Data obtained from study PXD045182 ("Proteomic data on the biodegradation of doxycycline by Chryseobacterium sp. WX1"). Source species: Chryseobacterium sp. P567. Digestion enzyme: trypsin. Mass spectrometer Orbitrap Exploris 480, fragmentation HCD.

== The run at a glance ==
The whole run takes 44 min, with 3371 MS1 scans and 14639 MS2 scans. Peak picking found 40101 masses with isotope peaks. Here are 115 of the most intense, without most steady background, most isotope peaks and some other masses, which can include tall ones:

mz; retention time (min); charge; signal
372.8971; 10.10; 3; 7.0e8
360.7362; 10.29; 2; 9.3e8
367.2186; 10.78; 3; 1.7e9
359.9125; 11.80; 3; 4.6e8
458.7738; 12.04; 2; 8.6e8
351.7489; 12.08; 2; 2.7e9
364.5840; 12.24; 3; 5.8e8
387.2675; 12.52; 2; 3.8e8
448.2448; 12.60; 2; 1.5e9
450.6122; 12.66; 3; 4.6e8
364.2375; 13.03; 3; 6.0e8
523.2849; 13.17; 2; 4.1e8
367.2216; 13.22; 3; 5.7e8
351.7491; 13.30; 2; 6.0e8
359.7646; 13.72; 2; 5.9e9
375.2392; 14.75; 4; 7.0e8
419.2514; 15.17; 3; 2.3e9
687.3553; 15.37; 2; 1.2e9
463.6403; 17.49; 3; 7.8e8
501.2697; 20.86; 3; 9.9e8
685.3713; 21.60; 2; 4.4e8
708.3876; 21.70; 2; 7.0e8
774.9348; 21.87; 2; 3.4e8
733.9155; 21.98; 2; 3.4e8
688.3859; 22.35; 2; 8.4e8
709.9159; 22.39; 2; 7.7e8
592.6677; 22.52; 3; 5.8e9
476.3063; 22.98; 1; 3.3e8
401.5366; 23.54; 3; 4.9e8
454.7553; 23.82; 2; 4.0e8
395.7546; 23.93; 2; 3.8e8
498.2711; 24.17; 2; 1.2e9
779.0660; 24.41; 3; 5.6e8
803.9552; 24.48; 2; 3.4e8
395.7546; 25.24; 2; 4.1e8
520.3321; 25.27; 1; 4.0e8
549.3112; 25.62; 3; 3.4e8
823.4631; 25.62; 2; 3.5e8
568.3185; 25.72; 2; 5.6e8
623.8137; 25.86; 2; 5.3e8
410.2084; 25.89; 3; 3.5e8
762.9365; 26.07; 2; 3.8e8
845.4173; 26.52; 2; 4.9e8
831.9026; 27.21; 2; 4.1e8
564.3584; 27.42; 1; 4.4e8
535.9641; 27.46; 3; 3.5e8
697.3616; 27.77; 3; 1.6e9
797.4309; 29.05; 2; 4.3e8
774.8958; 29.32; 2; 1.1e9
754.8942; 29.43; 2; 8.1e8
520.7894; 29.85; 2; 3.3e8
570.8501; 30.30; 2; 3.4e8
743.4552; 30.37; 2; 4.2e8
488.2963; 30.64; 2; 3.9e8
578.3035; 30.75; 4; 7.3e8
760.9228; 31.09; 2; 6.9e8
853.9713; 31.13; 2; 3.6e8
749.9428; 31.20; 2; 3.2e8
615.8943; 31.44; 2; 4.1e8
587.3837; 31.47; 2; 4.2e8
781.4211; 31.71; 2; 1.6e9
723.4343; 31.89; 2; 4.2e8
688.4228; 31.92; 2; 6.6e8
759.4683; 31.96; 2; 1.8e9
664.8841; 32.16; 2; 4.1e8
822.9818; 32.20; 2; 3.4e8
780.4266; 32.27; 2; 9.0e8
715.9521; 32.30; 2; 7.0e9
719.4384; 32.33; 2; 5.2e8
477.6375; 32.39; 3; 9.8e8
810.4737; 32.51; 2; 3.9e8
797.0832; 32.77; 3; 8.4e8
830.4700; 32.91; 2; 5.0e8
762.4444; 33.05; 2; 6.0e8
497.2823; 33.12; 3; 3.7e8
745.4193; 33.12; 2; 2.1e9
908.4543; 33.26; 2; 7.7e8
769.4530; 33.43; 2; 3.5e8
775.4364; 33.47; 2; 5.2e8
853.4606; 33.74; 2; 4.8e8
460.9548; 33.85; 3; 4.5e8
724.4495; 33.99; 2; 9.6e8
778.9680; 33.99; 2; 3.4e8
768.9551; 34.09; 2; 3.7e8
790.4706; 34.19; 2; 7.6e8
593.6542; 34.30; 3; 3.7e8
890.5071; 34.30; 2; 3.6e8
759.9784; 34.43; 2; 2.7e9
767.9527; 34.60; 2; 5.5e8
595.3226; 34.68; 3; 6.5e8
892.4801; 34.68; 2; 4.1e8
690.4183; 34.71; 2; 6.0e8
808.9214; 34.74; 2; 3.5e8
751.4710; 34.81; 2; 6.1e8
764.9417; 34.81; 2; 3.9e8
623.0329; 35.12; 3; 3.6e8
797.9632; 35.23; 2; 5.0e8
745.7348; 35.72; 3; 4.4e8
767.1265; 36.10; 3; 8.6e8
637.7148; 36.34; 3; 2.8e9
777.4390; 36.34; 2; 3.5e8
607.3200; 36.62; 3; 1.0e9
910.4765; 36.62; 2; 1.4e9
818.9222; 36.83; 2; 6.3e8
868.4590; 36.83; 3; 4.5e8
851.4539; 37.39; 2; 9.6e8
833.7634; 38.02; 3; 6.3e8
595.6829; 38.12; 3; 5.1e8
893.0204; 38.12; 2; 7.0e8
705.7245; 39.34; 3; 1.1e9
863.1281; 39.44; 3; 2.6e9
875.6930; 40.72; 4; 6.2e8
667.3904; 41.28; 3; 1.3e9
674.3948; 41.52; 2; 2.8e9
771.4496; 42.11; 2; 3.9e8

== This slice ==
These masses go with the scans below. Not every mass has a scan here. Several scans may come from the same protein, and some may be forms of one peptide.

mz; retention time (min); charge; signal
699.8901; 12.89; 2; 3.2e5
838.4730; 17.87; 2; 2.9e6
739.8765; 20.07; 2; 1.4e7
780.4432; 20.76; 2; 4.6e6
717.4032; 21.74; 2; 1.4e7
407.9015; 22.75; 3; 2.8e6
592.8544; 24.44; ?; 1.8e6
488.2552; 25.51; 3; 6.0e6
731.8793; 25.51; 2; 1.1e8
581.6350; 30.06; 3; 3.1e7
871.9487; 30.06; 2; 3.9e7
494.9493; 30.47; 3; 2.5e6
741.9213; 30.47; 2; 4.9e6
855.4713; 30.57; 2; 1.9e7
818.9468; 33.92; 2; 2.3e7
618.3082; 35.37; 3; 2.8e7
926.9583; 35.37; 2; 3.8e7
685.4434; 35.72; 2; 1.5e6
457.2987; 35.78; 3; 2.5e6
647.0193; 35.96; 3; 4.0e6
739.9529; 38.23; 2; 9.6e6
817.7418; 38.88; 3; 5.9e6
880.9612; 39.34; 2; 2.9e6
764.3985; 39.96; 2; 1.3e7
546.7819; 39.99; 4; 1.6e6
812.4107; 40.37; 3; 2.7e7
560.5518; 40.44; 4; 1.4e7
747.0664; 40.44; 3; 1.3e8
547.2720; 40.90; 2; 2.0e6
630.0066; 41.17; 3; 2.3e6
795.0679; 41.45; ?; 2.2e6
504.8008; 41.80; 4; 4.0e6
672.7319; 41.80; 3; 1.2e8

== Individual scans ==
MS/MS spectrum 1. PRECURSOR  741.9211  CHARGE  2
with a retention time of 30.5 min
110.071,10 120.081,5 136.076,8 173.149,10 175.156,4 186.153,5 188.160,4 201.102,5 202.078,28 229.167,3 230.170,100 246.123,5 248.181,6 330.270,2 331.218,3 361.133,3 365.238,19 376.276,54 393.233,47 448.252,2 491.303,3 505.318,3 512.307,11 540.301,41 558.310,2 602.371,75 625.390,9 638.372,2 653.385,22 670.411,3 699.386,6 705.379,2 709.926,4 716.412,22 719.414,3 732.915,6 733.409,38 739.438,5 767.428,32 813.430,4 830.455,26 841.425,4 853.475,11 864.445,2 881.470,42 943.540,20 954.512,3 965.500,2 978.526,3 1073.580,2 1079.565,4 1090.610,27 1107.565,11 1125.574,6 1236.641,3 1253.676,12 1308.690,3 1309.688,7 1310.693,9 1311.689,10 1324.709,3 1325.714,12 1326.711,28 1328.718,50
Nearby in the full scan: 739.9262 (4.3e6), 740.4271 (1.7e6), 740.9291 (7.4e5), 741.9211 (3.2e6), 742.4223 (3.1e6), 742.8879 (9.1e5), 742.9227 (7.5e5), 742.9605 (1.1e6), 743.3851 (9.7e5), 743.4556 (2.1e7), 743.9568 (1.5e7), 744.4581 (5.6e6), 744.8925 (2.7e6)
Proposed peptide: (tmt)-YFLNNPEK(tmt)
P(correct): 99%
Runners-up: none found
Source protein: DNA-binding response regulator (EG352_14580, A0A5R9PKI3, Chryseobacterium indologenes)
Assignments: [(376.28, "y1"), (505.32, "y2"), (602.37, "y3"), (716.41, "y4"), (830.46, "y5"), (943.54, "y6"), (1090.61, "y7"), (393.23, "b1"), (540.30, "b2"), (653.39, "b3"), (767.43, "b4"), (881.47, "b5"), (978.53, "b6"), (1107.57, "b7"), (699.39, "y4-NH3"), (813.43, "y5-NH3"), (1073.58, "y7-NH3"), (864.45, "b5-NH3"), (365.24, "a1"), (512.31, "a2"), (625.39, "a3"), (739.44, "a4"), (853.48, "a5"), (1079.57, "a7"), (732.92, "precursor-H2O++"), (733.41, "precursor-NH3++"), (120.08, "immonium F"), (136.08, "immonium Y"), (230.17, "tag ion")]

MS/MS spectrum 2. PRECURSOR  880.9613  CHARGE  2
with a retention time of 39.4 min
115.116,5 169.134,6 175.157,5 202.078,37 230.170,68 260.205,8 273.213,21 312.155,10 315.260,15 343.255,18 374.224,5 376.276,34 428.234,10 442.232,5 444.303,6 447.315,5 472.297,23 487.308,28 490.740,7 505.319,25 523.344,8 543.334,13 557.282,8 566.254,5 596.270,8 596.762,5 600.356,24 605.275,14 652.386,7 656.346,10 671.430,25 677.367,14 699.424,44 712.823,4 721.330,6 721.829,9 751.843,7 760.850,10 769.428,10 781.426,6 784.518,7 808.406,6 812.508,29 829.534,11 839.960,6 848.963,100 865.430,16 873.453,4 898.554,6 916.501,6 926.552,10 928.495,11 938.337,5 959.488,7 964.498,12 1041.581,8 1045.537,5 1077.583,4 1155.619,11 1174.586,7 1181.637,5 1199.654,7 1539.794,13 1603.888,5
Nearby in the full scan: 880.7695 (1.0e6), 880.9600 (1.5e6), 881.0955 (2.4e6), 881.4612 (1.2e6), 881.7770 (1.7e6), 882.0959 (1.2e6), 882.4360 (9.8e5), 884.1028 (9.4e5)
Proposed peptide: (tmt)-M(ox)DEVIFEEFK(tmt)
P(correct): 90%
Runners-up: none found
Source protein: Transcription termination factor Rho (rho, A0AAD0YY88, Chryseobacterium indologenes)
Assignments: [(376.28, "y1"), (523.34, "y2"), (652.39, "y3"), (781.43, "y4"), (928.50, "y5"), (1041.58, "y6"), (428.23, "b2-CH4SO"), (656.35, "b4-CH4SO"), (769.43, "b5-CH4SO"), (916.50, "b6-CH4SO"), (1045.54, "b7-CH4SO"), (1174.59, "b8-CH4SO"), (848.96, "precursor-CH4SO++"), (230.17, "tag ion")]

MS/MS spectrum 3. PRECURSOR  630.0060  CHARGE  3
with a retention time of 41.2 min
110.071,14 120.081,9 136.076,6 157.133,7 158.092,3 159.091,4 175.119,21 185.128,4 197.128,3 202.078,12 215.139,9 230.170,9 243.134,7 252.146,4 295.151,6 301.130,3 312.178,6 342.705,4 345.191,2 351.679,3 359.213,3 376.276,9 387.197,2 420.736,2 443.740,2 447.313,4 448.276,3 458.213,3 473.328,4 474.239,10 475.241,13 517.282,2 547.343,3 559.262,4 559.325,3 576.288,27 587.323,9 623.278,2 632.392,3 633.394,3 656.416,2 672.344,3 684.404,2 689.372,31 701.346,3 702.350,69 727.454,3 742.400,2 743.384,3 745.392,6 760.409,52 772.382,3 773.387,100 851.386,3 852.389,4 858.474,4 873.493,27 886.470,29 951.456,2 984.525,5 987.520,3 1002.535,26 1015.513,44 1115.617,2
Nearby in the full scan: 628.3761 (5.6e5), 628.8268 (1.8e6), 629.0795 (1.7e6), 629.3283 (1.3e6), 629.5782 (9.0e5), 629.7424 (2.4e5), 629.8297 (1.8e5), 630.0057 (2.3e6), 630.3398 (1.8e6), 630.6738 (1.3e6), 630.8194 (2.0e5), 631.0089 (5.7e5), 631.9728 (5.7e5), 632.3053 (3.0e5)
Proposed peptide: (tmt)-EDLDAIEIALTYHR
P(correct): 99%
Runners-up: none found
Source protein: ParB/RepB/Spo0J family partition protein (EG352_20925, A0A5R9PPI8, Chryseobacterium indologenes)
Assignments: [(175.12, "y1"), (312.18, "y2"), (475.24, "y3"), (576.29, "y4"), (689.37, "y5"), (345.19, "y5++"), (760.41, "y6"), (873.49, "y7"), (1002.54, "y8"), (1115.62, "y9"), (359.21, "b1"), (474.24, "b2"), (587.32, "b3"), (702.35, "b4"), (773.39, "b5"), (886.47, "b6"), (1015.51, "b7"), (158.09, "y1-NH3"), (295.15, "y2-NH3"), (458.21, "y3-NH3"), (559.26, "y4-NH3"), (672.34, "y5-NH3"), (742.40, "y6-H2O"), (743.38, "y6-NH3"), (984.53, "y8-H2O"), (559.33, "a3"), (745.39, "a5"), (858.47, "a6"), (987.52, "a7"), (157.13, "internal-AI-CO"), (185.13, "internal-AI"), (197.13, "internal-LT-H2O"), (215.14, "internal-LT"), (243.13, "internal-IE"), (301.13, "internal-YH"), (110.07, "immonium H"), (136.08, "immonium Y"), (230.17, "tag ion")]

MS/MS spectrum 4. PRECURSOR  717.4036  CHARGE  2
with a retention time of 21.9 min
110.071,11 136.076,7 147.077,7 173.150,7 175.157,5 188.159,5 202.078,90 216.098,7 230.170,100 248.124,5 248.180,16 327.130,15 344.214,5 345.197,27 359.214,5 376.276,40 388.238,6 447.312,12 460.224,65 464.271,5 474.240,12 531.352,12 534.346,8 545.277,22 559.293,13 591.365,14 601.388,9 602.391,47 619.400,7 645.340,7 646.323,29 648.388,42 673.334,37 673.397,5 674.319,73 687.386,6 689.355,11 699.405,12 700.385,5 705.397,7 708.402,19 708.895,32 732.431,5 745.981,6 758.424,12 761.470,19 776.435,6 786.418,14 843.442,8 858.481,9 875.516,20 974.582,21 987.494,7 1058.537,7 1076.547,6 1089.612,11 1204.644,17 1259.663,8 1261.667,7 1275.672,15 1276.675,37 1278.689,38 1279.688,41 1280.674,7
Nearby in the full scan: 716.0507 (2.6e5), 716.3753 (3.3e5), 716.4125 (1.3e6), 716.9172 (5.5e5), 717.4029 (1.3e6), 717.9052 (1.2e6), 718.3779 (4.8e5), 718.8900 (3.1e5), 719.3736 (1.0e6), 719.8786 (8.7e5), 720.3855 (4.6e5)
Proposed peptide: (tmt)-DDVNLGGSAK(tmt)
P(correct): 99%
Runners-up: none found
Source protein: Metal-dependent hydrolase (EU348_11410, A0A411DN14, Chryseobacterium indologenes)
Assignments: [(376.28, "y1"), (447.31, "y2"), (534.35, "y3"), (591.37, "y4"), (648.39, "y5"), (761.47, "y6"), (875.52, "y7"), (974.58, "y8"), (1089.61, "y9"), (345.20, "b1"), (460.22, "b2"), (559.29, "b3"), (673.33, "b4"), (786.42, "b5"), (843.44, "b6"), (987.49, "b8"), (1058.54, "b9"), (858.48, "y7-NH3"), (645.34, "a4"), (758.42, "a5"), (708.40, "precursor-H2O++"), (708.90, "precursor-NH3++"), (216.10, "internal-GSA"), (230.17, "tag ion")]

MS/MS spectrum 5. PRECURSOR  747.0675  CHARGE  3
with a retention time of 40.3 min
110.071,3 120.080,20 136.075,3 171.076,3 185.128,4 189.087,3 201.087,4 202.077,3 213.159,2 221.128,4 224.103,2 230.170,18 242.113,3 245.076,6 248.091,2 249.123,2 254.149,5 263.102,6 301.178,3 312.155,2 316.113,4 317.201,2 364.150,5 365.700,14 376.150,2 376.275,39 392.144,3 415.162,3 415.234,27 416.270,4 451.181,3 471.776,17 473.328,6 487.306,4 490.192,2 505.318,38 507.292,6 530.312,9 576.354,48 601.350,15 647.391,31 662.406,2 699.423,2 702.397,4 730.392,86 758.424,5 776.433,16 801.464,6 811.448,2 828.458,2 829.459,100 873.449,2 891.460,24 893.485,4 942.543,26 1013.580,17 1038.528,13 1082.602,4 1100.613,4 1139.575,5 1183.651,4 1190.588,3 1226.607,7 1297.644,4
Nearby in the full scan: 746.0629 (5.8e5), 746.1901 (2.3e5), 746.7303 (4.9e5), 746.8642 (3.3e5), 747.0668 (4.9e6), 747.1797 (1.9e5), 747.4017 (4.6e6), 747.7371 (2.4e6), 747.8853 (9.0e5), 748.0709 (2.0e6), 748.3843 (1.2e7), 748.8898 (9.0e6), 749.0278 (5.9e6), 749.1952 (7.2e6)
Proposed peptide: (tmt)-SVNAEVIASTFDEAAEK(tmt)
P(correct): 99%
Runners-up: none found
Source protein: Transcription termination factor Rho (rho, A0AAD0YY88, Chryseobacterium indologenes)
Assignments: [(376.28, "y1"), (505.32, "y2"), (576.35, "y3"), (647.39, "y4"), (776.43, "y5"), (891.46, "y6"), (1038.53, "y7"), (1139.58, "y8"), (1226.61, "y9"), (1297.64, "y10"), (317.20, "b1"), (416.27, "b2"), (530.31, "b3"), (601.35, "b4"), (730.39, "b5"), (829.46, "b6"), (942.54, "b7"), (1013.58, "b8"), (1100.61, "b9"), (487.31, "y2-H2O"), (758.42, "y5-H2O"), (873.45, "y6-H2O"), (811.45, "b6-H2O"), (1082.60, "b9-H2O"), (1183.65, "b10-H2O"), (702.40, "a5"), (801.46, "a6"), (171.08, "internal-ST-H2O"), (185.13, "internal-IA"), (189.09, "internal-ST"), (201.09, "internal-AE"), (213.16, "internal-VI"), (221.13, "internal-TF-CO"), (245.08, "internal-DE"), (249.12, "internal-TF"), (263.10, "internal-FD"), (316.11, "internal-DEA"), (364.15, "internal-TFD"), (392.14, "internal-FDE"), (451.18, "internal-STFD"), (120.08, "immonium F"), (230.17, "tag ion")]

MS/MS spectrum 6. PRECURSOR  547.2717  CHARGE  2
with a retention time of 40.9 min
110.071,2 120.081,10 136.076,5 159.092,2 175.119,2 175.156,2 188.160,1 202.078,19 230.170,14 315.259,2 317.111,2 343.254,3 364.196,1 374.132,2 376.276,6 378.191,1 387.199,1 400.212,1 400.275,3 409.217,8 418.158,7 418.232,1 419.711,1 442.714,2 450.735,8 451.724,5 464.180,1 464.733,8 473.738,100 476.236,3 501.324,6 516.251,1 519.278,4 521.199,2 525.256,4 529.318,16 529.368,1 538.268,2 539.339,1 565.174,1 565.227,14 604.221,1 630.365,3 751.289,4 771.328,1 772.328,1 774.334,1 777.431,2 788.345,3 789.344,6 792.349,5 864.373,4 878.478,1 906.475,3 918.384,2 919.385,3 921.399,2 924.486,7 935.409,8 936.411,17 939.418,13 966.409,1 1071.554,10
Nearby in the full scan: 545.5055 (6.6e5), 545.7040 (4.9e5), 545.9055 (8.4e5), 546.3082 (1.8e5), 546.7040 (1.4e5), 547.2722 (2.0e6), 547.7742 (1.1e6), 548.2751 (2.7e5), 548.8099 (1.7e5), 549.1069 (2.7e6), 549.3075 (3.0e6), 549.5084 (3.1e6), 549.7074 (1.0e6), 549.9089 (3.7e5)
Proposed peptide: (tmt)-LGETFEF + a sodium ion in place of a proton (+21.982 Da) (site open)
P(correct): 90%
Runners-up: none found
Source protein: Metal-dependent hydrolase (EU348_11410, A0A411DN14, Chryseobacterium indologenes)
Assignments: [(317.11, "y2"), (464.18, "y3"), (565.23, "y4"), (751.29, "y6"), (343.25, "b1"), (400.28, "b2"), (529.32, "b3"), (630.37, "b4"), (777.43, "b5"), (315.26, "a1"), (501.32, "a3"), (538.27, "precursor-H2O++"), (120.08, "immonium F"), (230.17, "tag ion")]

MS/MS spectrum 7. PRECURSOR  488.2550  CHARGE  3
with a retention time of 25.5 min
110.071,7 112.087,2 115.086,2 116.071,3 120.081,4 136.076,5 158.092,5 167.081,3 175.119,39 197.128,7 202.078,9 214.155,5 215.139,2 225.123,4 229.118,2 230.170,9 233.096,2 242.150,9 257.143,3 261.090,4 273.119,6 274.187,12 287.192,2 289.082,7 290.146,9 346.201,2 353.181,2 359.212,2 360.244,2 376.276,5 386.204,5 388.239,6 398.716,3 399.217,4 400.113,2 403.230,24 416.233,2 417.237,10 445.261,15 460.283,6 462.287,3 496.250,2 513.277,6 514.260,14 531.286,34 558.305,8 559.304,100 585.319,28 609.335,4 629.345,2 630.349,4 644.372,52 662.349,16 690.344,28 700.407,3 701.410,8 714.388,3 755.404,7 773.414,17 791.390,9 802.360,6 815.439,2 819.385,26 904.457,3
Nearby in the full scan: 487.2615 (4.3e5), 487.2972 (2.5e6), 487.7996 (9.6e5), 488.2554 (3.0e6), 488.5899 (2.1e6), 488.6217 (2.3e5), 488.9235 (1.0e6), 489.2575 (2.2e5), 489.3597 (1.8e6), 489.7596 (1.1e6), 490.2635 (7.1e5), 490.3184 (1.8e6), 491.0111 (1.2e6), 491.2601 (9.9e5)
Proposed peptide: (tmt)-GTGNMELQLDR
P(correct): 99%
Runners-up: none found
Source protein: Transcription termination factor Rho (rho, A0AAD0YY88, Chryseobacterium indologenes)
Assignments: [(175.12, "y1"), (290.15, "y2"), (403.23, "y3"), (531.29, "y4"), (644.37, "y5"), (773.41, "y6"), (904.46, "y7"), (287.19, "b1"), (388.24, "b2"), (445.26, "b3"), (559.30, "b4"), (690.34, "b5"), (819.39, "b6"), (158.09, "y1-NH3"), (273.12, "y2-NH3"), (386.20, "y3-NH3"), (513.28, "y4-H2O"), (514.26, "y4-NH3"), (257.14, "y4-H2O++"), (755.40, "y6-H2O"), (802.36, "b6-NH3"), (360.24, "a2"), (662.35, "a5"), (791.39, "a6"), (214.16, "internal-LQ-CO"), (229.12, "internal-LD"), (233.10, "internal-ME-CO"), (242.15, "internal-LQ"), (261.09, "internal-ME"), (112.09, "immonium R-NH3"), (230.17, "tag ion")]

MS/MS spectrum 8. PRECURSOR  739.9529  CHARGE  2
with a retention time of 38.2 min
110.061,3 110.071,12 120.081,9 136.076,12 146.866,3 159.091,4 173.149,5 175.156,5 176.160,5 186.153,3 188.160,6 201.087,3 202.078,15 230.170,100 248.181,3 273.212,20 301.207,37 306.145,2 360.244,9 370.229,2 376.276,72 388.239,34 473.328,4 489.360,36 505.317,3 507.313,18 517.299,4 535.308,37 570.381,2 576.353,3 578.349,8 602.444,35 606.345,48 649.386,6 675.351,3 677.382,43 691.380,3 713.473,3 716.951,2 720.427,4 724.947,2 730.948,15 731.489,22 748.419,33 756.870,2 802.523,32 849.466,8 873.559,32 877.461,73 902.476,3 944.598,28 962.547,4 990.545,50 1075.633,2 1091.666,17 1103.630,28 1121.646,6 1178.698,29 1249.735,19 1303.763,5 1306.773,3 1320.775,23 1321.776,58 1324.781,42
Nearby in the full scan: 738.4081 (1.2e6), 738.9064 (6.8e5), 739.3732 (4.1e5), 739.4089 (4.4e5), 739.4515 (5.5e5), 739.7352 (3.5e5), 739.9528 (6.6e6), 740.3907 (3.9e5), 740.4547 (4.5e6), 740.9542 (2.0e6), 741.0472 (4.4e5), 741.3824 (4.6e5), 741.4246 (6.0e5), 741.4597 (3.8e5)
Proposed peptide: (tmt)-ASFAAAELLK(tmt)
P(correct): 99%
Runners-up: none found
Source protein: Metal-dependent hydrolase (EU348_11410, A0A411DN14, Chryseobacterium indologenes)
Assignments: [(376.28, "y1"), (489.36, "y2"), (602.44, "y3"), (731.49, "y4"), (802.52, "y5"), (873.56, "y6"), (944.60, "y7"), (1091.67, "y8"), (1178.70, "y9"), (301.21, "b1"), (388.24, "b2"), (535.31, "b3"), (606.35, "b4"), (677.38, "b5"), (748.42, "b6"), (877.46, "b7"), (990.55, "b8"), (1103.63, "b9"), (713.47, "y4-H2O"), (370.23, "b2-H2O"), (517.30, "b3-H2O"), (273.21, "a1"), (360.24, "a2"), (507.31, "a3"), (578.35, "a4"), (649.39, "a5"), (720.43, "a6"), (849.47, "a7"), (962.55, "a8"), (1075.63, "a9"), (730.95, "precursor-H2O++"), (201.09, "internal-AE"), (306.15, "internal-SFA"), (120.08, "immonium F"), (230.17, "tag ion")]

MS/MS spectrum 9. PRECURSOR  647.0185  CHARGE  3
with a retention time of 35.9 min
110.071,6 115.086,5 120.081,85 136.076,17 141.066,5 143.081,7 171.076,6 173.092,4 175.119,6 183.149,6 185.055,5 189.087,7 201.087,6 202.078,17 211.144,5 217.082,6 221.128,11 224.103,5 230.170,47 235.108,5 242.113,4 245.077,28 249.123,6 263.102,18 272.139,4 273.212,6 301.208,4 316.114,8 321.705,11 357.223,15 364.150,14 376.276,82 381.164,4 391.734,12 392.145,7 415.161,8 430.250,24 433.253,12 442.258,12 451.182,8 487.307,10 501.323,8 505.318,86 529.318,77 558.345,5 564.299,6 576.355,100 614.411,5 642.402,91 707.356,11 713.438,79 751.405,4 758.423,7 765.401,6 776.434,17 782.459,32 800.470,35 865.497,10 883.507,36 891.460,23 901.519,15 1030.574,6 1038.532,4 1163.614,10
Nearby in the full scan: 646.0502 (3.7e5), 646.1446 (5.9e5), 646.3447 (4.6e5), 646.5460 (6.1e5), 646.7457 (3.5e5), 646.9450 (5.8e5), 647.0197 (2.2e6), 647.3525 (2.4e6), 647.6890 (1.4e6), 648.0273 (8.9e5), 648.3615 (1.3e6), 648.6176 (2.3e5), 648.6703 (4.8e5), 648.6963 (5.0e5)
Relative to scan 5, the neutral mass is about 300.15 Da lighter. The peaks in common include that scan's y1, y2, y3, y5, y6 and y7. Moved by the same mass: that scan's b4 to 301.21 (b1 here), b5 to 430.25 (b2 here), b6 to 529.32 (b3 here), b7 to 642.40 (b4 here), b8 to 713.44 (b5 here).
Proposed peptide: (tmt)-AEVIASTFDEAAEK(tmt)
P(correct): 99%
Runners-up: none found
Source protein: Transcription termination factor Rho (rho, A0AAD0YY88, Chryseobacterium indologenes)
Assignments: [(376.28, "y1"), (505.32, "y2"), (576.36, "y3"), (776.43, "y5"), (891.46, "y6"), (1038.53, "y7"), (301.21, "b1"), (430.25, "b2"), (529.32, "b3"), (642.40, "b4"), (713.44, "b5"), (800.47, "b6"), (901.52, "b7"), (1163.61, "b9"), (487.31, "y2-H2O"), (558.35, "y3-H2O"), (758.42, "y5-H2O"), (782.46, "b6-H2O"), (883.51, "b7-H2O"), (1030.57, "b8-H2O"), (273.21, "a1"), (501.32, "a3"), (614.41, "a4"), (115.09, "internal-AA-CO"), (143.08, "internal-AA"), (171.08, "internal-ST-H2O"), (173.09, "internal-EA-CO"), (189.09, "internal-ST"), (201.09, "internal-EA"), (217.08, "internal-DE-CO"), (221.13, "internal-TF-CO"), (235.11, "internal-FD-CO"), (245.08, "internal-DE"), (249.12, "internal-TF"), (263.10, "internal-FD"), (316.11, "internal-DEA"), (364.15, "internal-TFD"), (392.15, "internal-FDE"), (451.18, "internal-STFD"), (120.08, "immonium F"), (230.17, "tag ion")]

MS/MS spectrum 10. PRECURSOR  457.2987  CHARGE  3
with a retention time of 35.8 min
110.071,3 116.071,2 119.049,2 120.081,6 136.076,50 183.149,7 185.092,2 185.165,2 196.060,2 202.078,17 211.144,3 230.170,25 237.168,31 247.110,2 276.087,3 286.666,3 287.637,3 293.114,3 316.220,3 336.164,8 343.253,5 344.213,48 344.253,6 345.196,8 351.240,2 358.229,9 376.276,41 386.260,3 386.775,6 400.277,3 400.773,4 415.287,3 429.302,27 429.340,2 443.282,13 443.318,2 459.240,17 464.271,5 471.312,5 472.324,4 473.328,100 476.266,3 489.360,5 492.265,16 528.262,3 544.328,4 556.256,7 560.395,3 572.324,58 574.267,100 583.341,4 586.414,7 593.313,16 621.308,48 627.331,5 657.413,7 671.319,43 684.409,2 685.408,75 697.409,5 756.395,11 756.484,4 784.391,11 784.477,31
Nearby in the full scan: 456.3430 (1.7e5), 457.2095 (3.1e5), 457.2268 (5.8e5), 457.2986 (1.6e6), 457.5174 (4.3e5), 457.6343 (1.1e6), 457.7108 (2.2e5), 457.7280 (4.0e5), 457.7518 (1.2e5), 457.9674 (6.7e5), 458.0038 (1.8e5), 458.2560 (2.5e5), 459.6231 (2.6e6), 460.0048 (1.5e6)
Proposed peptide: (tmt)-NVELVLPK(tmt)
P(correct): 99%
Runners-up: none found
Source protein: Metal-dependent hydrolase (EU348_11410, A0A411DN14, Chryseobacterium indologenes)
Assignments: [(376.28, "y1"), (473.33, "y2"), (237.17, "y2++"), (586.41, "y3"), (344.21, "b1"), (443.28, "b2"), (572.32, "b3"), (685.41, "b4"), (784.48, "b5"), (316.22, "a1"), (415.29, "a2"), (544.33, "a3"), (657.41, "a4"), (756.48, "a5"), (183.15, "internal-LP-CO"), (211.14, "internal-LP"), (230.17, "tag ion")]

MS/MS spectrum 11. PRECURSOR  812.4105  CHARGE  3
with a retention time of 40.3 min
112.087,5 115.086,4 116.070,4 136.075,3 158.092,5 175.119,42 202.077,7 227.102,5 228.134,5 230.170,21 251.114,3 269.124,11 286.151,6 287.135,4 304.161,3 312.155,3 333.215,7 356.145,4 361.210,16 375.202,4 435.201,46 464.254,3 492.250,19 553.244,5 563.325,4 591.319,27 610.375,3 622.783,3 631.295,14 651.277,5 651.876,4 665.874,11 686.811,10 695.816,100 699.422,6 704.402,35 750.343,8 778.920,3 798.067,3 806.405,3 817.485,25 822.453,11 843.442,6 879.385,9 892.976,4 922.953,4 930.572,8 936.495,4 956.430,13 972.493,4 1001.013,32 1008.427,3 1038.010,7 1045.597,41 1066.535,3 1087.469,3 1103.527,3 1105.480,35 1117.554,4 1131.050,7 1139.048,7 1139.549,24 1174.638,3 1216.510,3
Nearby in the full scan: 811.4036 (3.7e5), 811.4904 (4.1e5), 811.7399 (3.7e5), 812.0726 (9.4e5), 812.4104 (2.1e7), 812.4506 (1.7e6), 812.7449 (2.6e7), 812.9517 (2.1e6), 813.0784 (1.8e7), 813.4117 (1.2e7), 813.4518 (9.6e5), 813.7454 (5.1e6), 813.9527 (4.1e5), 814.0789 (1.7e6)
Proposed peptide: (tmt)-MMVLLIDERPEEVTDMER
P(correct): 99%
Runners-up: none found
Source protein: Transcription termination factor Rho (rho, A0AAD0YY88, Chryseobacterium indologenes)
Assignments: [(175.12, "y1"), (304.16, "y2"), (435.20, "y3"), (651.28, "y5"), (750.34, "y6"), (879.39, "y7"), (1008.43, "y8"), (1105.48, "y9"), (553.24, "y9++"), (631.30, "y10++"), (695.82, "y11++"), (922.95, "y15++"), (972.49, "y16++"), (1038.01, "y17++"), (361.21, "b1"), (492.25, "b2"), (591.32, "b3"), (704.40, "b4"), (817.49, "b5"), (930.57, "b6"), (1045.60, "b7"), (1174.64, "b8"), (665.87, "b9++"), (778.92, "b11++"), (843.44, "b12++"), (892.98, "b13++"), (1001.01, "b15++"), (1066.54, "b16++"), (1131.05, "b17++"), (158.09, "y1-NH3"), (286.15, "y2-H2O"), (287.14, "y2-NH3"), (1087.47, "y9-H2O"), (622.78, "y10-NH3++"), (686.81, "y11-H2O++"), (333.22, "a1"), (464.25, "a2"), (563.33, "a3"), (806.41, "precursor-H2O+++"), (227.10, "internal-PE"), (356.15, "internal-PEE"), (112.09, "immonium R-NH3"), (230.17, "tag ion")]

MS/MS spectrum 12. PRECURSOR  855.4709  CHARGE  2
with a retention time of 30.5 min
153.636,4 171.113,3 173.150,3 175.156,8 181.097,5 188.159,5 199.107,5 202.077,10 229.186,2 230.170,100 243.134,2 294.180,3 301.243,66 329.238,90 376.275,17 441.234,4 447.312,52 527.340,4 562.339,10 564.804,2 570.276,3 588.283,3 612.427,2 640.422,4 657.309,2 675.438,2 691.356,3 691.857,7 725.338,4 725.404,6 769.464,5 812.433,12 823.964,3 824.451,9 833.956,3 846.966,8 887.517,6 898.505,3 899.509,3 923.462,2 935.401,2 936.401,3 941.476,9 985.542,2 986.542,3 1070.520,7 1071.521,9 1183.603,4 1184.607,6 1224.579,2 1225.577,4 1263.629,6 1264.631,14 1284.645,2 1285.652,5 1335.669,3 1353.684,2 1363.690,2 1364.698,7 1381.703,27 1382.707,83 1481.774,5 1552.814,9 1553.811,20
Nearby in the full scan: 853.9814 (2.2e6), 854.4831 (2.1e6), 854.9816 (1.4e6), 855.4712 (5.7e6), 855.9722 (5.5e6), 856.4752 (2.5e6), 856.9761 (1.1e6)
Proposed peptide: (tmt)-VPTLEESYDAK(tmt)
P(correct): 99%
Runners-up: none found
Source protein: arginine deiminase (AOB46_15270, A0A0N0ZUU9, Chryseobacterium indologenes)
Assignments: [(376.28, "y1"), (447.31, "y2"), (562.34, "y3"), (725.40, "y4"), (812.43, "y5"), (941.48, "y6"), (1070.52, "y7"), (1183.60, "y8"), (1284.65, "y9"), (1381.70, "y10"), (691.36, "y10++"), (329.24, "b1"), (527.34, "b3"), (640.42, "b4"), (769.46, "b5"), (898.51, "b6"), (985.54, "b7"), (1263.63, "b9"), (923.46, "y6-H2O"), (1363.69, "y10-H2O"), (301.24, "a1"), (612.43, "a4"), (171.11, "internal-PT-CO"), (181.10, "internal-PT-H2O"), (199.11, "internal-PT"), (243.13, "internal-LE"), (441.23, "internal-PTLE"), (570.28, "internal-PTLEE"), (657.31, "internal-PTLEES"), (230.17, "tag ion"), (986.54, "b7 M+1")]

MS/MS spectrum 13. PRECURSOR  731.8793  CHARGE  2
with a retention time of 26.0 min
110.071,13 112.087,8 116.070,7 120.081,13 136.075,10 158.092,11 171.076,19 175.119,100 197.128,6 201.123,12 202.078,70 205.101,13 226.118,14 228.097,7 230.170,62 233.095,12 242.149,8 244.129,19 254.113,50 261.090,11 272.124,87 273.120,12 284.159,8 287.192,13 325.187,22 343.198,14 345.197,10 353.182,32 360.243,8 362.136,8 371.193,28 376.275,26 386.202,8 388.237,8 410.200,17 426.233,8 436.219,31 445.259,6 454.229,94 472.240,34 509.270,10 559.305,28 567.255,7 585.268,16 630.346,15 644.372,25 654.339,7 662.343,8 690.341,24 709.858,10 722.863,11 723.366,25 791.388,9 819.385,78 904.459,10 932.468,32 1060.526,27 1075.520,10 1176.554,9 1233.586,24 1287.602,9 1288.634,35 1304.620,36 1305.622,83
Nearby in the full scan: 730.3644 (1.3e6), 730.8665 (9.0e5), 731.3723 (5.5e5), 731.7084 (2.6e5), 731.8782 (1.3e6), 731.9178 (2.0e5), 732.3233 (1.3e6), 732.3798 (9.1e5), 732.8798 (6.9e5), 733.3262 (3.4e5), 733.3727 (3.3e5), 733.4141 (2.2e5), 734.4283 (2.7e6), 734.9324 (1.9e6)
The same neutral mass as scan 7, in a different charge state. The peaks in common include that scan's b2, b3, b4, b5, b6, y1, y5 and y7.
Proposed peptide: (tmt)-GTGNMELQLDR
P(correct): 99%
Runners-up: none found
Source protein: Transcription termination factor Rho (rho, A0AAD0YY88, Chryseobacterium indologenes)
Assignments: [(175.12, "y1"), (644.37, "y5"), (904.46, "y7"), (1075.52, "y9"), (1176.55, "y10"), (287.19, "b1"), (388.24, "b2"), (445.26, "b3"), (559.31, "b4"), (690.34, "b5"), (819.39, "b6"), (932.47, "b7"), (1060.53, "b8"), (1288.63, "b10"), (158.09, "y1-NH3"), (273.12, "y2-NH3"), (386.20, "y3-NH3"), (360.24, "a2"), (662.34, "a5"), (791.39, "a6"), (722.86, "precursor-H2O++"), (723.37, "precursor-NH3++"), (353.18, "internal-ELQ-H2O"), (371.19, "internal-ELQ"), (112.09, "immonium R-NH3"), (230.17, "tag ion")]

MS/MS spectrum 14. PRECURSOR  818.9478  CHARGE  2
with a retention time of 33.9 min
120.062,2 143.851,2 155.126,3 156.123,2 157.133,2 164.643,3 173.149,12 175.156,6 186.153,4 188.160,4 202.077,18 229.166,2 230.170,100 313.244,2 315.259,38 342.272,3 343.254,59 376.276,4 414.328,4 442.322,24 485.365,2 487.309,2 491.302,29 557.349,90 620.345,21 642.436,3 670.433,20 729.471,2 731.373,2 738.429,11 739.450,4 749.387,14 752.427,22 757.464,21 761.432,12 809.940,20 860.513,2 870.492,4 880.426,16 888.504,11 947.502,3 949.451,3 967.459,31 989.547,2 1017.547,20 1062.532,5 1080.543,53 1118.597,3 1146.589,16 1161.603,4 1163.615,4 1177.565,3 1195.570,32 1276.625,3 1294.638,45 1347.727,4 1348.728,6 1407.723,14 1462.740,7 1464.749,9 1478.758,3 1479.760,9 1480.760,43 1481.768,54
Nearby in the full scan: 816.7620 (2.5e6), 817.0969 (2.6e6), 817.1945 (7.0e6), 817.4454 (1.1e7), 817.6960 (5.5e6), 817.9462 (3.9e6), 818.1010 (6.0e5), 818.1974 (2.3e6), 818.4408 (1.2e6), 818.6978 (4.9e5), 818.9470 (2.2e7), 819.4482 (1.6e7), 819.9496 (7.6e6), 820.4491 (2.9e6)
Proposed peptide: (tmt)-IVDLSMEEK(tmt)D
P(correct): 99%
Runners-up: none found
Source protein: Ferritin (EG352_05005, A0A1Z3W1B4, Chryseobacterium indologenes)
Assignments: [(491.30, "y2"), (620.35, "y3"), (749.39, "y4"), (880.43, "y5"), (967.46, "y6"), (1080.54, "y7"), (1195.57, "y8"), (1294.64, "y9"), (343.25, "b1"), (442.32, "b2"), (557.35, "b3"), (670.43, "b4"), (757.46, "b5"), (888.50, "b6"), (1017.55, "b7"), (1146.59, "b8"), (752.43, "b9++"), (731.37, "y4-H2O"), (949.45, "y6-H2O"), (1062.53, "y7-H2O"), (1177.57, "y8-H2O"), (1276.63, "y9-H2O"), (739.45, "b5-H2O"), (870.49, "b6-H2O"), (315.26, "a1"), (414.33, "a2"), (642.44, "a4"), (729.47, "a5"), (860.51, "a6"), (989.55, "a7"), (1118.60, "a8"), (809.94, "precursor-H2O++"), (487.31, "internal-EK(tmt)"), (230.17, "tag ion")]

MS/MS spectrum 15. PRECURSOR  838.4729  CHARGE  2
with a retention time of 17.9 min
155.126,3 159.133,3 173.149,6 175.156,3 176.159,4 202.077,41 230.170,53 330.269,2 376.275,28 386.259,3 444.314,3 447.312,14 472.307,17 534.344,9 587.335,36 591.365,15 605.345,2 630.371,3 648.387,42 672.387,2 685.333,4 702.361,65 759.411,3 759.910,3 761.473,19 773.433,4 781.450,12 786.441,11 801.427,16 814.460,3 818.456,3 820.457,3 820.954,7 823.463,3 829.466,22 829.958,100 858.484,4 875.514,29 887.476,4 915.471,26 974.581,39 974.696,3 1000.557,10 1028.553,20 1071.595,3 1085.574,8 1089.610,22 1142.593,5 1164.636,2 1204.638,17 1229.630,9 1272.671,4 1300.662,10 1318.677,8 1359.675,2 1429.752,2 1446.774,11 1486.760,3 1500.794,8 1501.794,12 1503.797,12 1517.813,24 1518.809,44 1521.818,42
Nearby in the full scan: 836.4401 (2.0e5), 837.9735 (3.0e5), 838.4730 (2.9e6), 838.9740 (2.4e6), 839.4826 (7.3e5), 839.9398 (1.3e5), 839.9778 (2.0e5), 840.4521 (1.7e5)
Relative to scan 4, the neutral mass is about 242.14 Da heavier. Recurring here: scan 4's y2, y3, y4, y5, y6, y7, y8 and y9. Shifted by that mass: scan 4's b1 to 587.34 (b3 here), b2 to 702.36 (b4 here), b3 to 801.43 (b5 here), b4 to 915.47 (b6 here), b5 to 1028.55 (b7 here).
Proposed peptide: NK(tmt)DDVNLGGSAK(tmt)
P(correct): 99%
Runners-up: none found
Source protein: Metal-dependent hydrolase (EU348_11410, A0A411DN14, Chryseobacterium indologenes)
Assignments: [(376.28, "y1"), (447.31, "y2"), (534.34, "y3"), (591.37, "y4"), (648.39, "y5"), (761.47, "y6"), (875.51, "y7"), (974.58, "y8"), (1089.61, "y9"), (1204.64, "y10"), (781.45, "y11++"), (472.31, "b2"), (587.34, "b3"), (702.36, "b4"), (801.43, "b5"), (915.47, "b6"), (1028.55, "b7"), (1085.57, "b8"), (1142.59, "b9"), (1229.63, "b10"), (1300.66, "b11"), (630.37, "y5-H2O"), (858.48, "y7-NH3"), (1071.60, "y9-H2O"), (685.33, "b4-NH3"), (444.31, "a2"), (773.43, "a5"), (887.48, "a6"), (1000.56, "a7"), (1272.67, "a11"), (829.47, "precursor-H2O++"), (829.96, "precursor-NH3++"), (230.17, "tag ion")]

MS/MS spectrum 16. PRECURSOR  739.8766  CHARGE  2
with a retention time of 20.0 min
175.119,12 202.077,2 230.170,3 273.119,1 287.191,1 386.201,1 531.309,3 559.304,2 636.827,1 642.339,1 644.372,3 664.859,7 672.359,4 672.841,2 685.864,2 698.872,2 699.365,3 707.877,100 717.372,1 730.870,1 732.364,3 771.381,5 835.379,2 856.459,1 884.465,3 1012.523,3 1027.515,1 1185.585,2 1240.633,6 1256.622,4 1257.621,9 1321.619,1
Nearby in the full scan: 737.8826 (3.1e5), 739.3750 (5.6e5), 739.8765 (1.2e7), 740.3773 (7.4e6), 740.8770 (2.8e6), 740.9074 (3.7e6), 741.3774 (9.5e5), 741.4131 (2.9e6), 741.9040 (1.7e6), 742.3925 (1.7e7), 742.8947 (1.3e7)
Against scan 13, this peptide measures about 15.99 Da heavier. Recurring here: scan 13's b1, b4, y1 and y5. Shifted by that mass: that scan's b6 to 835.38.
Proposed peptide: (tmt)-GTGNM(ox)ELQLDR
P(correct): 90%
Runners-up: none found
Source protein: Transcription termination factor Rho (rho, A0AAD0YY88, Chryseobacterium indologenes)
Assignments: [(175.12, "y1"), (644.37, "y5"), (287.19, "b1"), (559.30, "b4"), (835.38, "b6"), (273.12, "y2-NH3"), (386.20, "y3-NH3"), (1027.52, "y9-CH4SO"), (642.34, "b5-CH4SO"), (771.38, "b6-CH4SO"), (884.47, "b7-CH4SO"), (1012.52, "b8-CH4SO"), (1240.63, "b10-CH4SO"), (531.31, "a4"), (707.88, "precursor-CH4SO++"), (730.87, "precursor-H2O++"), (230.17, "tag ion")]

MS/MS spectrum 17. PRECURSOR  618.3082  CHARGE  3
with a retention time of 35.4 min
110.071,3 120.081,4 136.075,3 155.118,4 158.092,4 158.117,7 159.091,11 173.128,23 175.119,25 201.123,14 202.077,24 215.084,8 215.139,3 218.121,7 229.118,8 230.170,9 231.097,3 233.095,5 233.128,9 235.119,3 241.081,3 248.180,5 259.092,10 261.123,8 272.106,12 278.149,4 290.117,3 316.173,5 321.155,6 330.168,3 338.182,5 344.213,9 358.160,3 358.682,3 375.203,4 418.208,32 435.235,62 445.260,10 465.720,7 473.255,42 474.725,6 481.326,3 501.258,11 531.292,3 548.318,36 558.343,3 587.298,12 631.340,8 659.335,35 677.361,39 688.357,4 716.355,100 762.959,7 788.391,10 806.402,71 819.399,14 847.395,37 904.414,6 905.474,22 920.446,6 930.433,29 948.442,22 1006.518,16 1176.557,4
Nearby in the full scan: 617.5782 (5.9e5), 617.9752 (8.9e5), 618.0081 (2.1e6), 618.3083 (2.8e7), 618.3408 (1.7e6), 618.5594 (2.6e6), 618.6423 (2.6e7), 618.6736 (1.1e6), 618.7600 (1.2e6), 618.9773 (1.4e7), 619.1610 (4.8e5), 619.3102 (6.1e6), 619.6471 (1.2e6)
Proposed peptide: (tmt)-NEWGMTVEEIPYR
P(correct): 99%
Runners-up: none found
Source protein: arginine deiminase (AOB46_15270, A0A0N0ZUU9, Chryseobacterium indologenes)
Assignments: [(175.12, "y1"), (338.18, "y2"), (435.24, "y3"), (218.12, "y3++"), (548.32, "y4"), (677.36, "y5"), (806.40, "y6"), (905.47, "y7"), (1006.52, "y8"), (344.21, "b1"), (473.26, "b2"), (659.34, "b3"), (716.36, "b4"), (847.40, "b5"), (948.44, "b6"), (1176.56, "b8"), (158.09, "y1-NH3"), (321.16, "y2-NH3"), (418.21, "y3-NH3"), (531.29, "y4-NH3"), (788.39, "y6-H2O"), (930.43, "b6-H2O"), (445.26, "a2"), (631.34, "a3"), (688.36, "a4"), (819.40, "a5"), (920.45, "a6"), (173.13, "internal-TV-CO"), (201.12, "internal-TV"), (215.08, "internal-MT-H2O"), (229.12, "internal-VE"), (231.10, "internal-EE-CO"), (233.10, "internal-MT"), (233.13, "internal-PY-CO"), (241.08, "internal-EE-H2O"), (259.09, "internal-EE"), (261.12, "internal-PY"), (272.11, "internal-GMT-H2O"), (290.12, "internal-GMT"), (330.17, "internal-TVE"), (358.16, "internal-VEE"), (136.08, "immonium Y"), (159.09, "immonium W"), (230.17, "tag ion")]

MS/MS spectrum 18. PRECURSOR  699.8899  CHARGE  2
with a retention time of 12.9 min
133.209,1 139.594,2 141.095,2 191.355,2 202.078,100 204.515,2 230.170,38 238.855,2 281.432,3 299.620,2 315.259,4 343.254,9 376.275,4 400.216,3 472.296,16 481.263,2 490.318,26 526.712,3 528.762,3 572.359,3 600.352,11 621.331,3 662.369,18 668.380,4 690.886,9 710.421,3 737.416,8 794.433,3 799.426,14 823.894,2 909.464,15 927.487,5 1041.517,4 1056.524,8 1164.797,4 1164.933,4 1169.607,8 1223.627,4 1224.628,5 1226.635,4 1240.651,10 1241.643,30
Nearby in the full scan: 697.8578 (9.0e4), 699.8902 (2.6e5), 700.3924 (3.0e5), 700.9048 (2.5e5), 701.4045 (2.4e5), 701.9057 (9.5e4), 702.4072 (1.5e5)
Proposed peptide: (tmt)-LEQHGN(deam)NK(tmt)
P(correct): 99%
Runners-up: none found
Source protein: Outer membrane lipoprotein carrier protein LolA (EU348_22080, A0A411DTT1, Chryseobacterium indologenes)
Assignments: [(376.28, "y1"), (490.32, "y2"), (662.37, "y4"), (799.43, "y5"), (400.22, "y5++"), (927.49, "y6"), (1056.52, "y7"), (528.76, "y7++"), (343.25, "b1"), (472.30, "b2"), (600.35, "b3"), (737.42, "b4"), (794.43, "b5"), (909.46, "b6"), (315.26, "a1"), (572.36, "a3"), (690.89, "precursor-H2O++"), (230.17, "tag ion")]

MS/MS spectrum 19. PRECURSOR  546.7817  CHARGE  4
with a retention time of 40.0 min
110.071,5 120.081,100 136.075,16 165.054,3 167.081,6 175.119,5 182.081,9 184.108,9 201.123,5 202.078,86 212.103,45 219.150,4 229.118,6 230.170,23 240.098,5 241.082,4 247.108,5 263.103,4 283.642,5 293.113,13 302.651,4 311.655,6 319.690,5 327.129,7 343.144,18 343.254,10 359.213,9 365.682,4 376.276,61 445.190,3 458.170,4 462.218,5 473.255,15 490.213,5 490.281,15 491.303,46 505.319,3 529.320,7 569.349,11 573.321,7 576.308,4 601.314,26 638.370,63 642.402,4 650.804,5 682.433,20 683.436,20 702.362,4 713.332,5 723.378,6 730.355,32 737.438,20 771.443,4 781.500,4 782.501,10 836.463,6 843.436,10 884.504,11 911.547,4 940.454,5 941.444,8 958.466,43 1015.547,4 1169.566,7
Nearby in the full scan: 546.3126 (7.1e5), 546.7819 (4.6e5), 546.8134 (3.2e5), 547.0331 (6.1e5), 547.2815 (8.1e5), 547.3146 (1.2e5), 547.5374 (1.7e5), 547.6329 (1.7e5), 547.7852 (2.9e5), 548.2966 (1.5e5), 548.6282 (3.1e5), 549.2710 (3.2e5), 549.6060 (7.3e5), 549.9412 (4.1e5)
Proposed peptide: (tmt)-ENQELDPNMFVFDK(tmt)
P(correct): 99%
Runners-up: none found
Source protein: Outer membrane lipoprotein carrier protein LolA (EU348_22080, A0A411DTT1, Chryseobacterium indologenes)
Assignments: [(376.28, "y1"), (491.30, "y2"), (638.37, "y3"), (319.69, "y3++"), (737.44, "y4"), (884.50, "y5"), (1015.55, "y6"), (359.21, "b1"), (473.26, "b2"), (601.31, "b3"), (730.36, "b4"), (843.44, "b5"), (958.47, "b6"), (1169.57, "b8"), (713.33, "b4-NH3"), (940.45, "b6-H2O"), (941.44, "b6-NH3"), (573.32, "a3"), (702.36, "a4"), (184.11, "internal-PN-CO"), (201.12, "internal-LD-CO"), (212.10, "internal-PN"), (229.12, "internal-LD"), (263.10, "internal-FD"), (327.13, "internal-DPN"), (343.14, "internal-PNM"), (458.17, "internal-DPNM"), (490.21, "internal-PNMF"), (120.08, "immonium F"), (230.17, "tag ion")]

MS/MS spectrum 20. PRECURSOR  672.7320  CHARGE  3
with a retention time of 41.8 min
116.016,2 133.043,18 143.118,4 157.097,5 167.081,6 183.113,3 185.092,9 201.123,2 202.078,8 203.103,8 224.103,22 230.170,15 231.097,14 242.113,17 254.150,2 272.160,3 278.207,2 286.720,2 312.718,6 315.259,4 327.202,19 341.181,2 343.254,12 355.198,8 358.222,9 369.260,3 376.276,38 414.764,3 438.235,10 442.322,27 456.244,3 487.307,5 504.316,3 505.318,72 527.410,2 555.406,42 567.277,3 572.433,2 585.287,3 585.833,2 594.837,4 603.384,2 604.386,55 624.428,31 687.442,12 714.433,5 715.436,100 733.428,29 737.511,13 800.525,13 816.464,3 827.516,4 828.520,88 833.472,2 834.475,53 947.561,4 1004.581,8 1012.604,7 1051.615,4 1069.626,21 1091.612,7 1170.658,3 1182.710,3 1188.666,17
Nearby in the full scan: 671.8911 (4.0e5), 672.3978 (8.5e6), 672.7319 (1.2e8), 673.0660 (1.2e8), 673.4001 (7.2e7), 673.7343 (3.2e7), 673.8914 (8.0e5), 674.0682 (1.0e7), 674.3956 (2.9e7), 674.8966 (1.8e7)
Proposed peptide: (tmt)-IVIC(cam)IPSGITEVEK(tmt)
P(correct): 99%
Runners-up: none found
Source protein: Cell shape-determining protein MreB (mreB, A0A1Z3W6U4, Chryseobacterium indologenes)
Assignments: [(376.28, "y1"), (505.32, "y2"), (604.39, "y3"), (733.43, "y4"), (834.48, "y5"), (947.56, "y6"), (1004.58, "y7"), (1091.61, "y8"), (1188.67, "y9"), (594.84, "y9++"), (343.25, "b1"), (442.32, "b2"), (555.41, "b3"), (715.44, "b4"), (828.52, "b5"), (1012.60, "b7"), (1069.63, "b8"), (1182.71, "b9"), (487.31, "y2-H2O"), (816.46, "y5-H2O"), (1170.66, "y9-H2O"), (585.83, "y9-H2O++"), (1051.62, "b8-H2O"), (315.26, "a1"), (527.41, "a3"), (687.44, "a4"), (800.53, "a5"), (157.10, "internal-PS-CO"), (167.08, "internal-PS-H2O"), (185.09, "internal-PS"), (203.10, "internal-TE-CO"), (224.10, "internal-PSG-H2O"), (231.10, "internal-TE"), (242.11, "internal-PSG"), (254.15, "internal-GIT-H2O"), (272.16, "internal-GIT"), (355.20, "internal-IPSG"), (456.24, "internal-PSGIT"), (585.29, "internal-PSGITE"), (133.04, "immonium C(cam)"), (230.17, "tag ion")]

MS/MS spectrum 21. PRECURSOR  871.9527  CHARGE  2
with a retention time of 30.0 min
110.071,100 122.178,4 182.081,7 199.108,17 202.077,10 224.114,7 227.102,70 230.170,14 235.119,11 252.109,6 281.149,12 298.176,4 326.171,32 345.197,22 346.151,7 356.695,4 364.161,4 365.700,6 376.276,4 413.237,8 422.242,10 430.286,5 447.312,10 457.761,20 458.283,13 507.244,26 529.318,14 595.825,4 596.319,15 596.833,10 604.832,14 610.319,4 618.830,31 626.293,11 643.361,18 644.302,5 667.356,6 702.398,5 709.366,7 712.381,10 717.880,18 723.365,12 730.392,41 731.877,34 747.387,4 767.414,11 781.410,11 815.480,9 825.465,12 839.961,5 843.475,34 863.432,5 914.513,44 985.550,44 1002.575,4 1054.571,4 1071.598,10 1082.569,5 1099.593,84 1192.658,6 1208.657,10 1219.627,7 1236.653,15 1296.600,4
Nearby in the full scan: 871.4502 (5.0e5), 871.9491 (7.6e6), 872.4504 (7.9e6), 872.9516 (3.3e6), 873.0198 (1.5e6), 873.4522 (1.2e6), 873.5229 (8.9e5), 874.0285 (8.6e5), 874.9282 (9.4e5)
Proposed peptide: (tmt)-DIANSIAANHPEVY
P(correct): 99%
Runners-up: none found
Source protein: Transcription termination factor Rho (rho, A0AAD0YY88, Chryseobacterium indologenes)
Assignments: [(182.08, "y1"), (281.15, "y2"), (507.24, "y4"), (644.30, "y5"), (345.20, "b1"), (458.28, "b2"), (529.32, "b3"), (643.36, "b4"), (730.39, "b5"), (843.48, "b6"), (914.51, "b7"), (985.55, "b8"), (1099.59, "b9"), (1236.65, "b10"), (618.83, "b10++"), (667.36, "b11++"), (731.88, "b12++"), (781.41, "b13++"), (626.29, "y5-H2O"), (712.38, "b5-H2O"), (825.47, "b6-H2O"), (1082.57, "b9-NH3"), (1219.63, "b10-NH3"), (610.32, "b10-NH3++"), (723.37, "b12-NH3++"), (430.29, "a2"), (702.40, "a5"), (815.48, "a6"), (1071.60, "a9"), (1208.66, "a10"), (863.43, "precursor-NH3++"), (199.11, "internal-PE-CO"), (224.11, "internal-NH-CO"), (227.10, "internal-PE"), (235.12, "internal-HP"), (252.11, "internal-NH"), (326.17, "internal-PEV"), (346.15, "internal-HPE-H2O"), (364.16, "internal-HPE"), (110.07, "immonium H"), (230.17, "tag ion")]

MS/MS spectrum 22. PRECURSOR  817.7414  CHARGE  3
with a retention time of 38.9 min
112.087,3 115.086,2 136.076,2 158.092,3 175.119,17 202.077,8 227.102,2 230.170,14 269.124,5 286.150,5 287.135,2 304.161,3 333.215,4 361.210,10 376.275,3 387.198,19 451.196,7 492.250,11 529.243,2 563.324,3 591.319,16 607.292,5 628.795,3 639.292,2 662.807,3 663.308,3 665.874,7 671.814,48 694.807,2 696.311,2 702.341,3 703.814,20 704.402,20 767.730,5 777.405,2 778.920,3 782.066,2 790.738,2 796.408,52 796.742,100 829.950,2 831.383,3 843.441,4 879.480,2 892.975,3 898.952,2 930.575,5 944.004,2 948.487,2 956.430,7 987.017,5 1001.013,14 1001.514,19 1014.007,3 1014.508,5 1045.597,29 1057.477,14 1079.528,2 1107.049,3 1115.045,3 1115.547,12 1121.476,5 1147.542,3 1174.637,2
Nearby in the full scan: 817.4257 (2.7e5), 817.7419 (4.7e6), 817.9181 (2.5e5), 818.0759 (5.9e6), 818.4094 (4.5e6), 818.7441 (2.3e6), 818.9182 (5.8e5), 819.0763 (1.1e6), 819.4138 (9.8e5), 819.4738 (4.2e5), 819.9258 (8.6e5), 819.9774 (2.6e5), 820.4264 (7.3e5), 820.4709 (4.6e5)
Against scan 11, this peptide measures about 15.99 Da heavier. Recurring here: scan 11's b8, b9++, b11++, b12++, b13++, b15++, y1 and y2. Moved by the same mass, divided by the ion's charge: that scan's y3 to 451.20, y9 to 1121.48, y10++ to 639.29, y11++ to 703.81.
Proposed peptide: (tmt)-MMVLLIDERPEEVTDM(ox)ER
P(correct): 99%
Runners-up: none found
Source protein: Transcription termination factor Rho (rho, A0AAD0YY88, Chryseobacterium indologenes)
Assignments: [(175.12, "y1"), (304.16, "y2"), (451.20, "y3"), (1121.48, "y9"), (639.29, "y10++"), (703.81, "y11++"), (361.21, "b1"), (492.25, "b2"), (591.32, "b3"), (704.40, "b4"), (930.58, "b6"), (1045.60, "b7"), (1174.64, "b8"), (665.87, "b9++"), (778.92, "b11++"), (843.44, "b12++"), (892.98, "b13++"), (1001.01, "b15++"), (158.09, "y1-NH3"), (286.15, "y2-H2O"), (287.14, "y2-NH3"), (387.20, "y3-CH4SO"), (702.34, "y6-CH4SO"), (831.38, "y7-CH4SO"), (1057.48, "y9-CH4SO"), (607.29, "y10-CH4SO++"), (671.81, "y11-CH4SO++"), (694.81, "y11-H2O++"), (333.22, "a1"), (563.32, "a3"), (796.41, "precursor-CH4SO+++"), (112.09, "immonium R-NH3"), (230.17, "tag ion"), (796.74, "precursor-CH4SO+++ M+1"), (1001.51, "b15++ M+1")]

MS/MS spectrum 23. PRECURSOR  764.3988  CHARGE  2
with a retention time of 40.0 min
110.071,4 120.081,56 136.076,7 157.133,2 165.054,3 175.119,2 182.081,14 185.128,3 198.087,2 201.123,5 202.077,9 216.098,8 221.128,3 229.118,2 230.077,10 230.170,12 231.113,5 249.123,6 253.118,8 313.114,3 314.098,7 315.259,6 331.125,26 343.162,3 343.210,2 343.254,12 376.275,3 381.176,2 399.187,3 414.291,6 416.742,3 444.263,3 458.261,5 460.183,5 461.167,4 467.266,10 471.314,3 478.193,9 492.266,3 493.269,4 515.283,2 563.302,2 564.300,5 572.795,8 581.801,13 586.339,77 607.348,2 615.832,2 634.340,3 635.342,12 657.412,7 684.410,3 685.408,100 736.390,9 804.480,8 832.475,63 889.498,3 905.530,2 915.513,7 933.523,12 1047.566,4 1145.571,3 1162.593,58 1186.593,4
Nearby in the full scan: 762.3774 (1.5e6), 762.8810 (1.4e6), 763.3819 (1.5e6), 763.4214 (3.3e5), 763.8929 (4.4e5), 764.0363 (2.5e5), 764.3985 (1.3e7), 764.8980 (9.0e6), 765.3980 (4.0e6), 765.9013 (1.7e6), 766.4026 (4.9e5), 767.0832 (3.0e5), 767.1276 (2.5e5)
Proposed peptide: (tmt)-IAGDVFTNDIAY
P(correct): 99%
Runners-up: none found
Source protein: Cell shape-determining protein MreB (mreB, A0A1Z3W6U4, Chryseobacterium indologenes)
Assignments: [(182.08, "y1"), (253.12, "y2"), (343.25, "b1"), (414.29, "b2"), (471.31, "b3"), (586.34, "b4"), (685.41, "b5"), (832.48, "b6"), (933.52, "b7"), (1047.57, "b8"), (1162.59, "b9"), (915.51, "b7-H2O"), (1145.57, "b9-NH3"), (315.26, "a1"), (657.41, "a5"), (804.48, "a6"), (905.53, "a7"), (157.13, "internal-IA-CO"), (185.13, "internal-IA"), (198.09, "internal-TN-H2O"), (201.12, "internal-DI-CO"), (216.10, "internal-TN"), (221.13, "internal-FT-CO"), (229.12, "internal-DI"), (230.08, "internal-ND"), (231.11, "internal-FT-H2O"), (249.12, "internal-FT"), (313.11, "internal-TND-H2O"), (331.13, "internal-TND"), (343.16, "internal-NDI"), (478.19, "internal-FTND"), (120.08, "immonium F"), (136.08, "immonium Y"), (230.17, "tag ion")]

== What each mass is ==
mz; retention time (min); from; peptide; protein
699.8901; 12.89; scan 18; (tmt)-LEQHGN(deam)NK(tmt); Outer membrane lipoprotein carrier protein LolA (A0A411DTT1)
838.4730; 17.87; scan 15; NK(tmt)DDVNLGGSAK(tmt); Metal-dependent hydrolase (A0A411DN14)
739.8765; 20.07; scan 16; (tmt)-GTGNM(ox)ELQLDR; rho
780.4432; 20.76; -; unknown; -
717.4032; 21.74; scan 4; (tmt)-DDVNLGGSAK(tmt); Metal-dependent hydrolase (A0A411DN14)
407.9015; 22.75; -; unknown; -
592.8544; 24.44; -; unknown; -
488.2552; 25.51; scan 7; (tmt)-GTGNMELQLDR; rho
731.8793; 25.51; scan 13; (tmt)-GTGNMELQLDR; rho
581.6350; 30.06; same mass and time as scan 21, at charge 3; (tmt)-DIANSIAANHPEVY; rho
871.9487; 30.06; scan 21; (tmt)-DIANSIAANHPEVY; rho
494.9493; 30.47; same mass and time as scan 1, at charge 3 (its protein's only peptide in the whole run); (tmt)-YFLNNPEK(tmt); DNA-binding response regulator (A0A5R9PKI3) (rests on one peptide)
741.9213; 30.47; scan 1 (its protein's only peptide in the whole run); (tmt)-YFLNNPEK(tmt); DNA-binding response regulator (A0A5R9PKI3) (rests on one peptide)
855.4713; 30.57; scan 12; (tmt)-VPTLEESYDAK(tmt); arginine deiminase (A0A0N0ZUU9)
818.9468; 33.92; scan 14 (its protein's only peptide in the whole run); (tmt)-IVDLSMEEK(tmt)D; Ferritin (A0A1Z3W1B4) (rests on one peptide)
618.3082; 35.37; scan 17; (tmt)-NEWGMTVEEIPYR; arginine deiminase (A0A0N0ZUU9)
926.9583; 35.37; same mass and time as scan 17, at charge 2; (tmt)-NEWGMTVEEIPYR; arginine deiminase (A0A0N0ZUU9)
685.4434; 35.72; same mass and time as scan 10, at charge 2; (tmt)-NVELVLPK(tmt); Metal-dependent hydrolase (A0A411DN14)
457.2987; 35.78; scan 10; (tmt)-NVELVLPK(tmt); Metal-dependent hydrolase (A0A411DN14)
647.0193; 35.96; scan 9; (tmt)-AEVIASTFDEAAEK(tmt); rho
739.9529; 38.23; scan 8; (tmt)-ASFAAAELLK(tmt); Metal-dependent hydrolase (A0A411DN14)
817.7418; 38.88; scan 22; (tmt)-MMVLLIDERPEEVTDM(ox)ER; rho
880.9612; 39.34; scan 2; (tmt)-M(ox)DEVIFEEFK(tmt); rho
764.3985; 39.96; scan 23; (tmt)-IAGDVFTNDIAY; mreB
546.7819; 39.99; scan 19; (tmt)-ENQELDPNMFVFDK(tmt); Outer membrane lipoprotein carrier protein LolA (A0A411DTT1)
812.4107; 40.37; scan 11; (tmt)-MMVLLIDERPEEVTDMER; rho
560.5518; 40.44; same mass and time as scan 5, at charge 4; (tmt)-SVNAEVIASTFDEAAEK(tmt); rho
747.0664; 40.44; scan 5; (tmt)-SVNAEVIASTFDEAAEK(tmt); rho
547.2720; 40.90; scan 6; (tmt)-LGETFEF + a sodium ion in place of a proton (+21.982 Da) (site open); Metal-dependent hydrolase (A0A411DN14)
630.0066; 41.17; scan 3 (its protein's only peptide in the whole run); (tmt)-EDLDAIEIALTYHR; ParB/RepB/Spo0J family partition protein (A0A5R9PPI8) (rests on one peptide)
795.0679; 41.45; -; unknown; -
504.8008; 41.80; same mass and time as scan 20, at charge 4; (tmt)-IVIC(cam)IPSGITEVEK(tmt); mreB
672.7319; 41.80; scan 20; (tmt)-IVIC(cam)IPSGITEVEK(tmt); mreB

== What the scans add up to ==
- Scans 2, 5, 7, 9, 11, 13, 16, 21 and 22: 6 peptides of Transcription termination factor Rho (rho, A0AAD0YY88, Chryseobacterium indologenes). These scans cover residues 378-426 and 515-535 of its 606 residues.
- Scans 4, 6, 8, 10 and 15: 5 peptides of Metal-dependent hydrolase (EU348_11410, A0A411DN14, Chryseobacterium indologenes). These scans cover residues 85-96, 175-184 and 214-228 of its 228 residues.
- Scans 12 and 17: 2 peptides of arginine deiminase (AOB46_15270, A0A0N0ZUU9, Chryseobacterium indologenes). These scans cover residues 26-36 and 273-285 of its 304 residues.
- Scans 18 and 19: 2 peptides of Outer membrane lipoprotein carrier protein LolA (EU348_22080, A0A411DTT1, Chryseobacterium indologenes). These scans cover residues 172-179 and 191-204 of its 215 residues.
- Scans 20 and 23: 2 peptides of Cell shape-determining protein MreB (mreB, A0A1Z3W6U4, Chryseobacterium indologenes). These scans cover residues 105-118 and 184-195 of its 341 residues.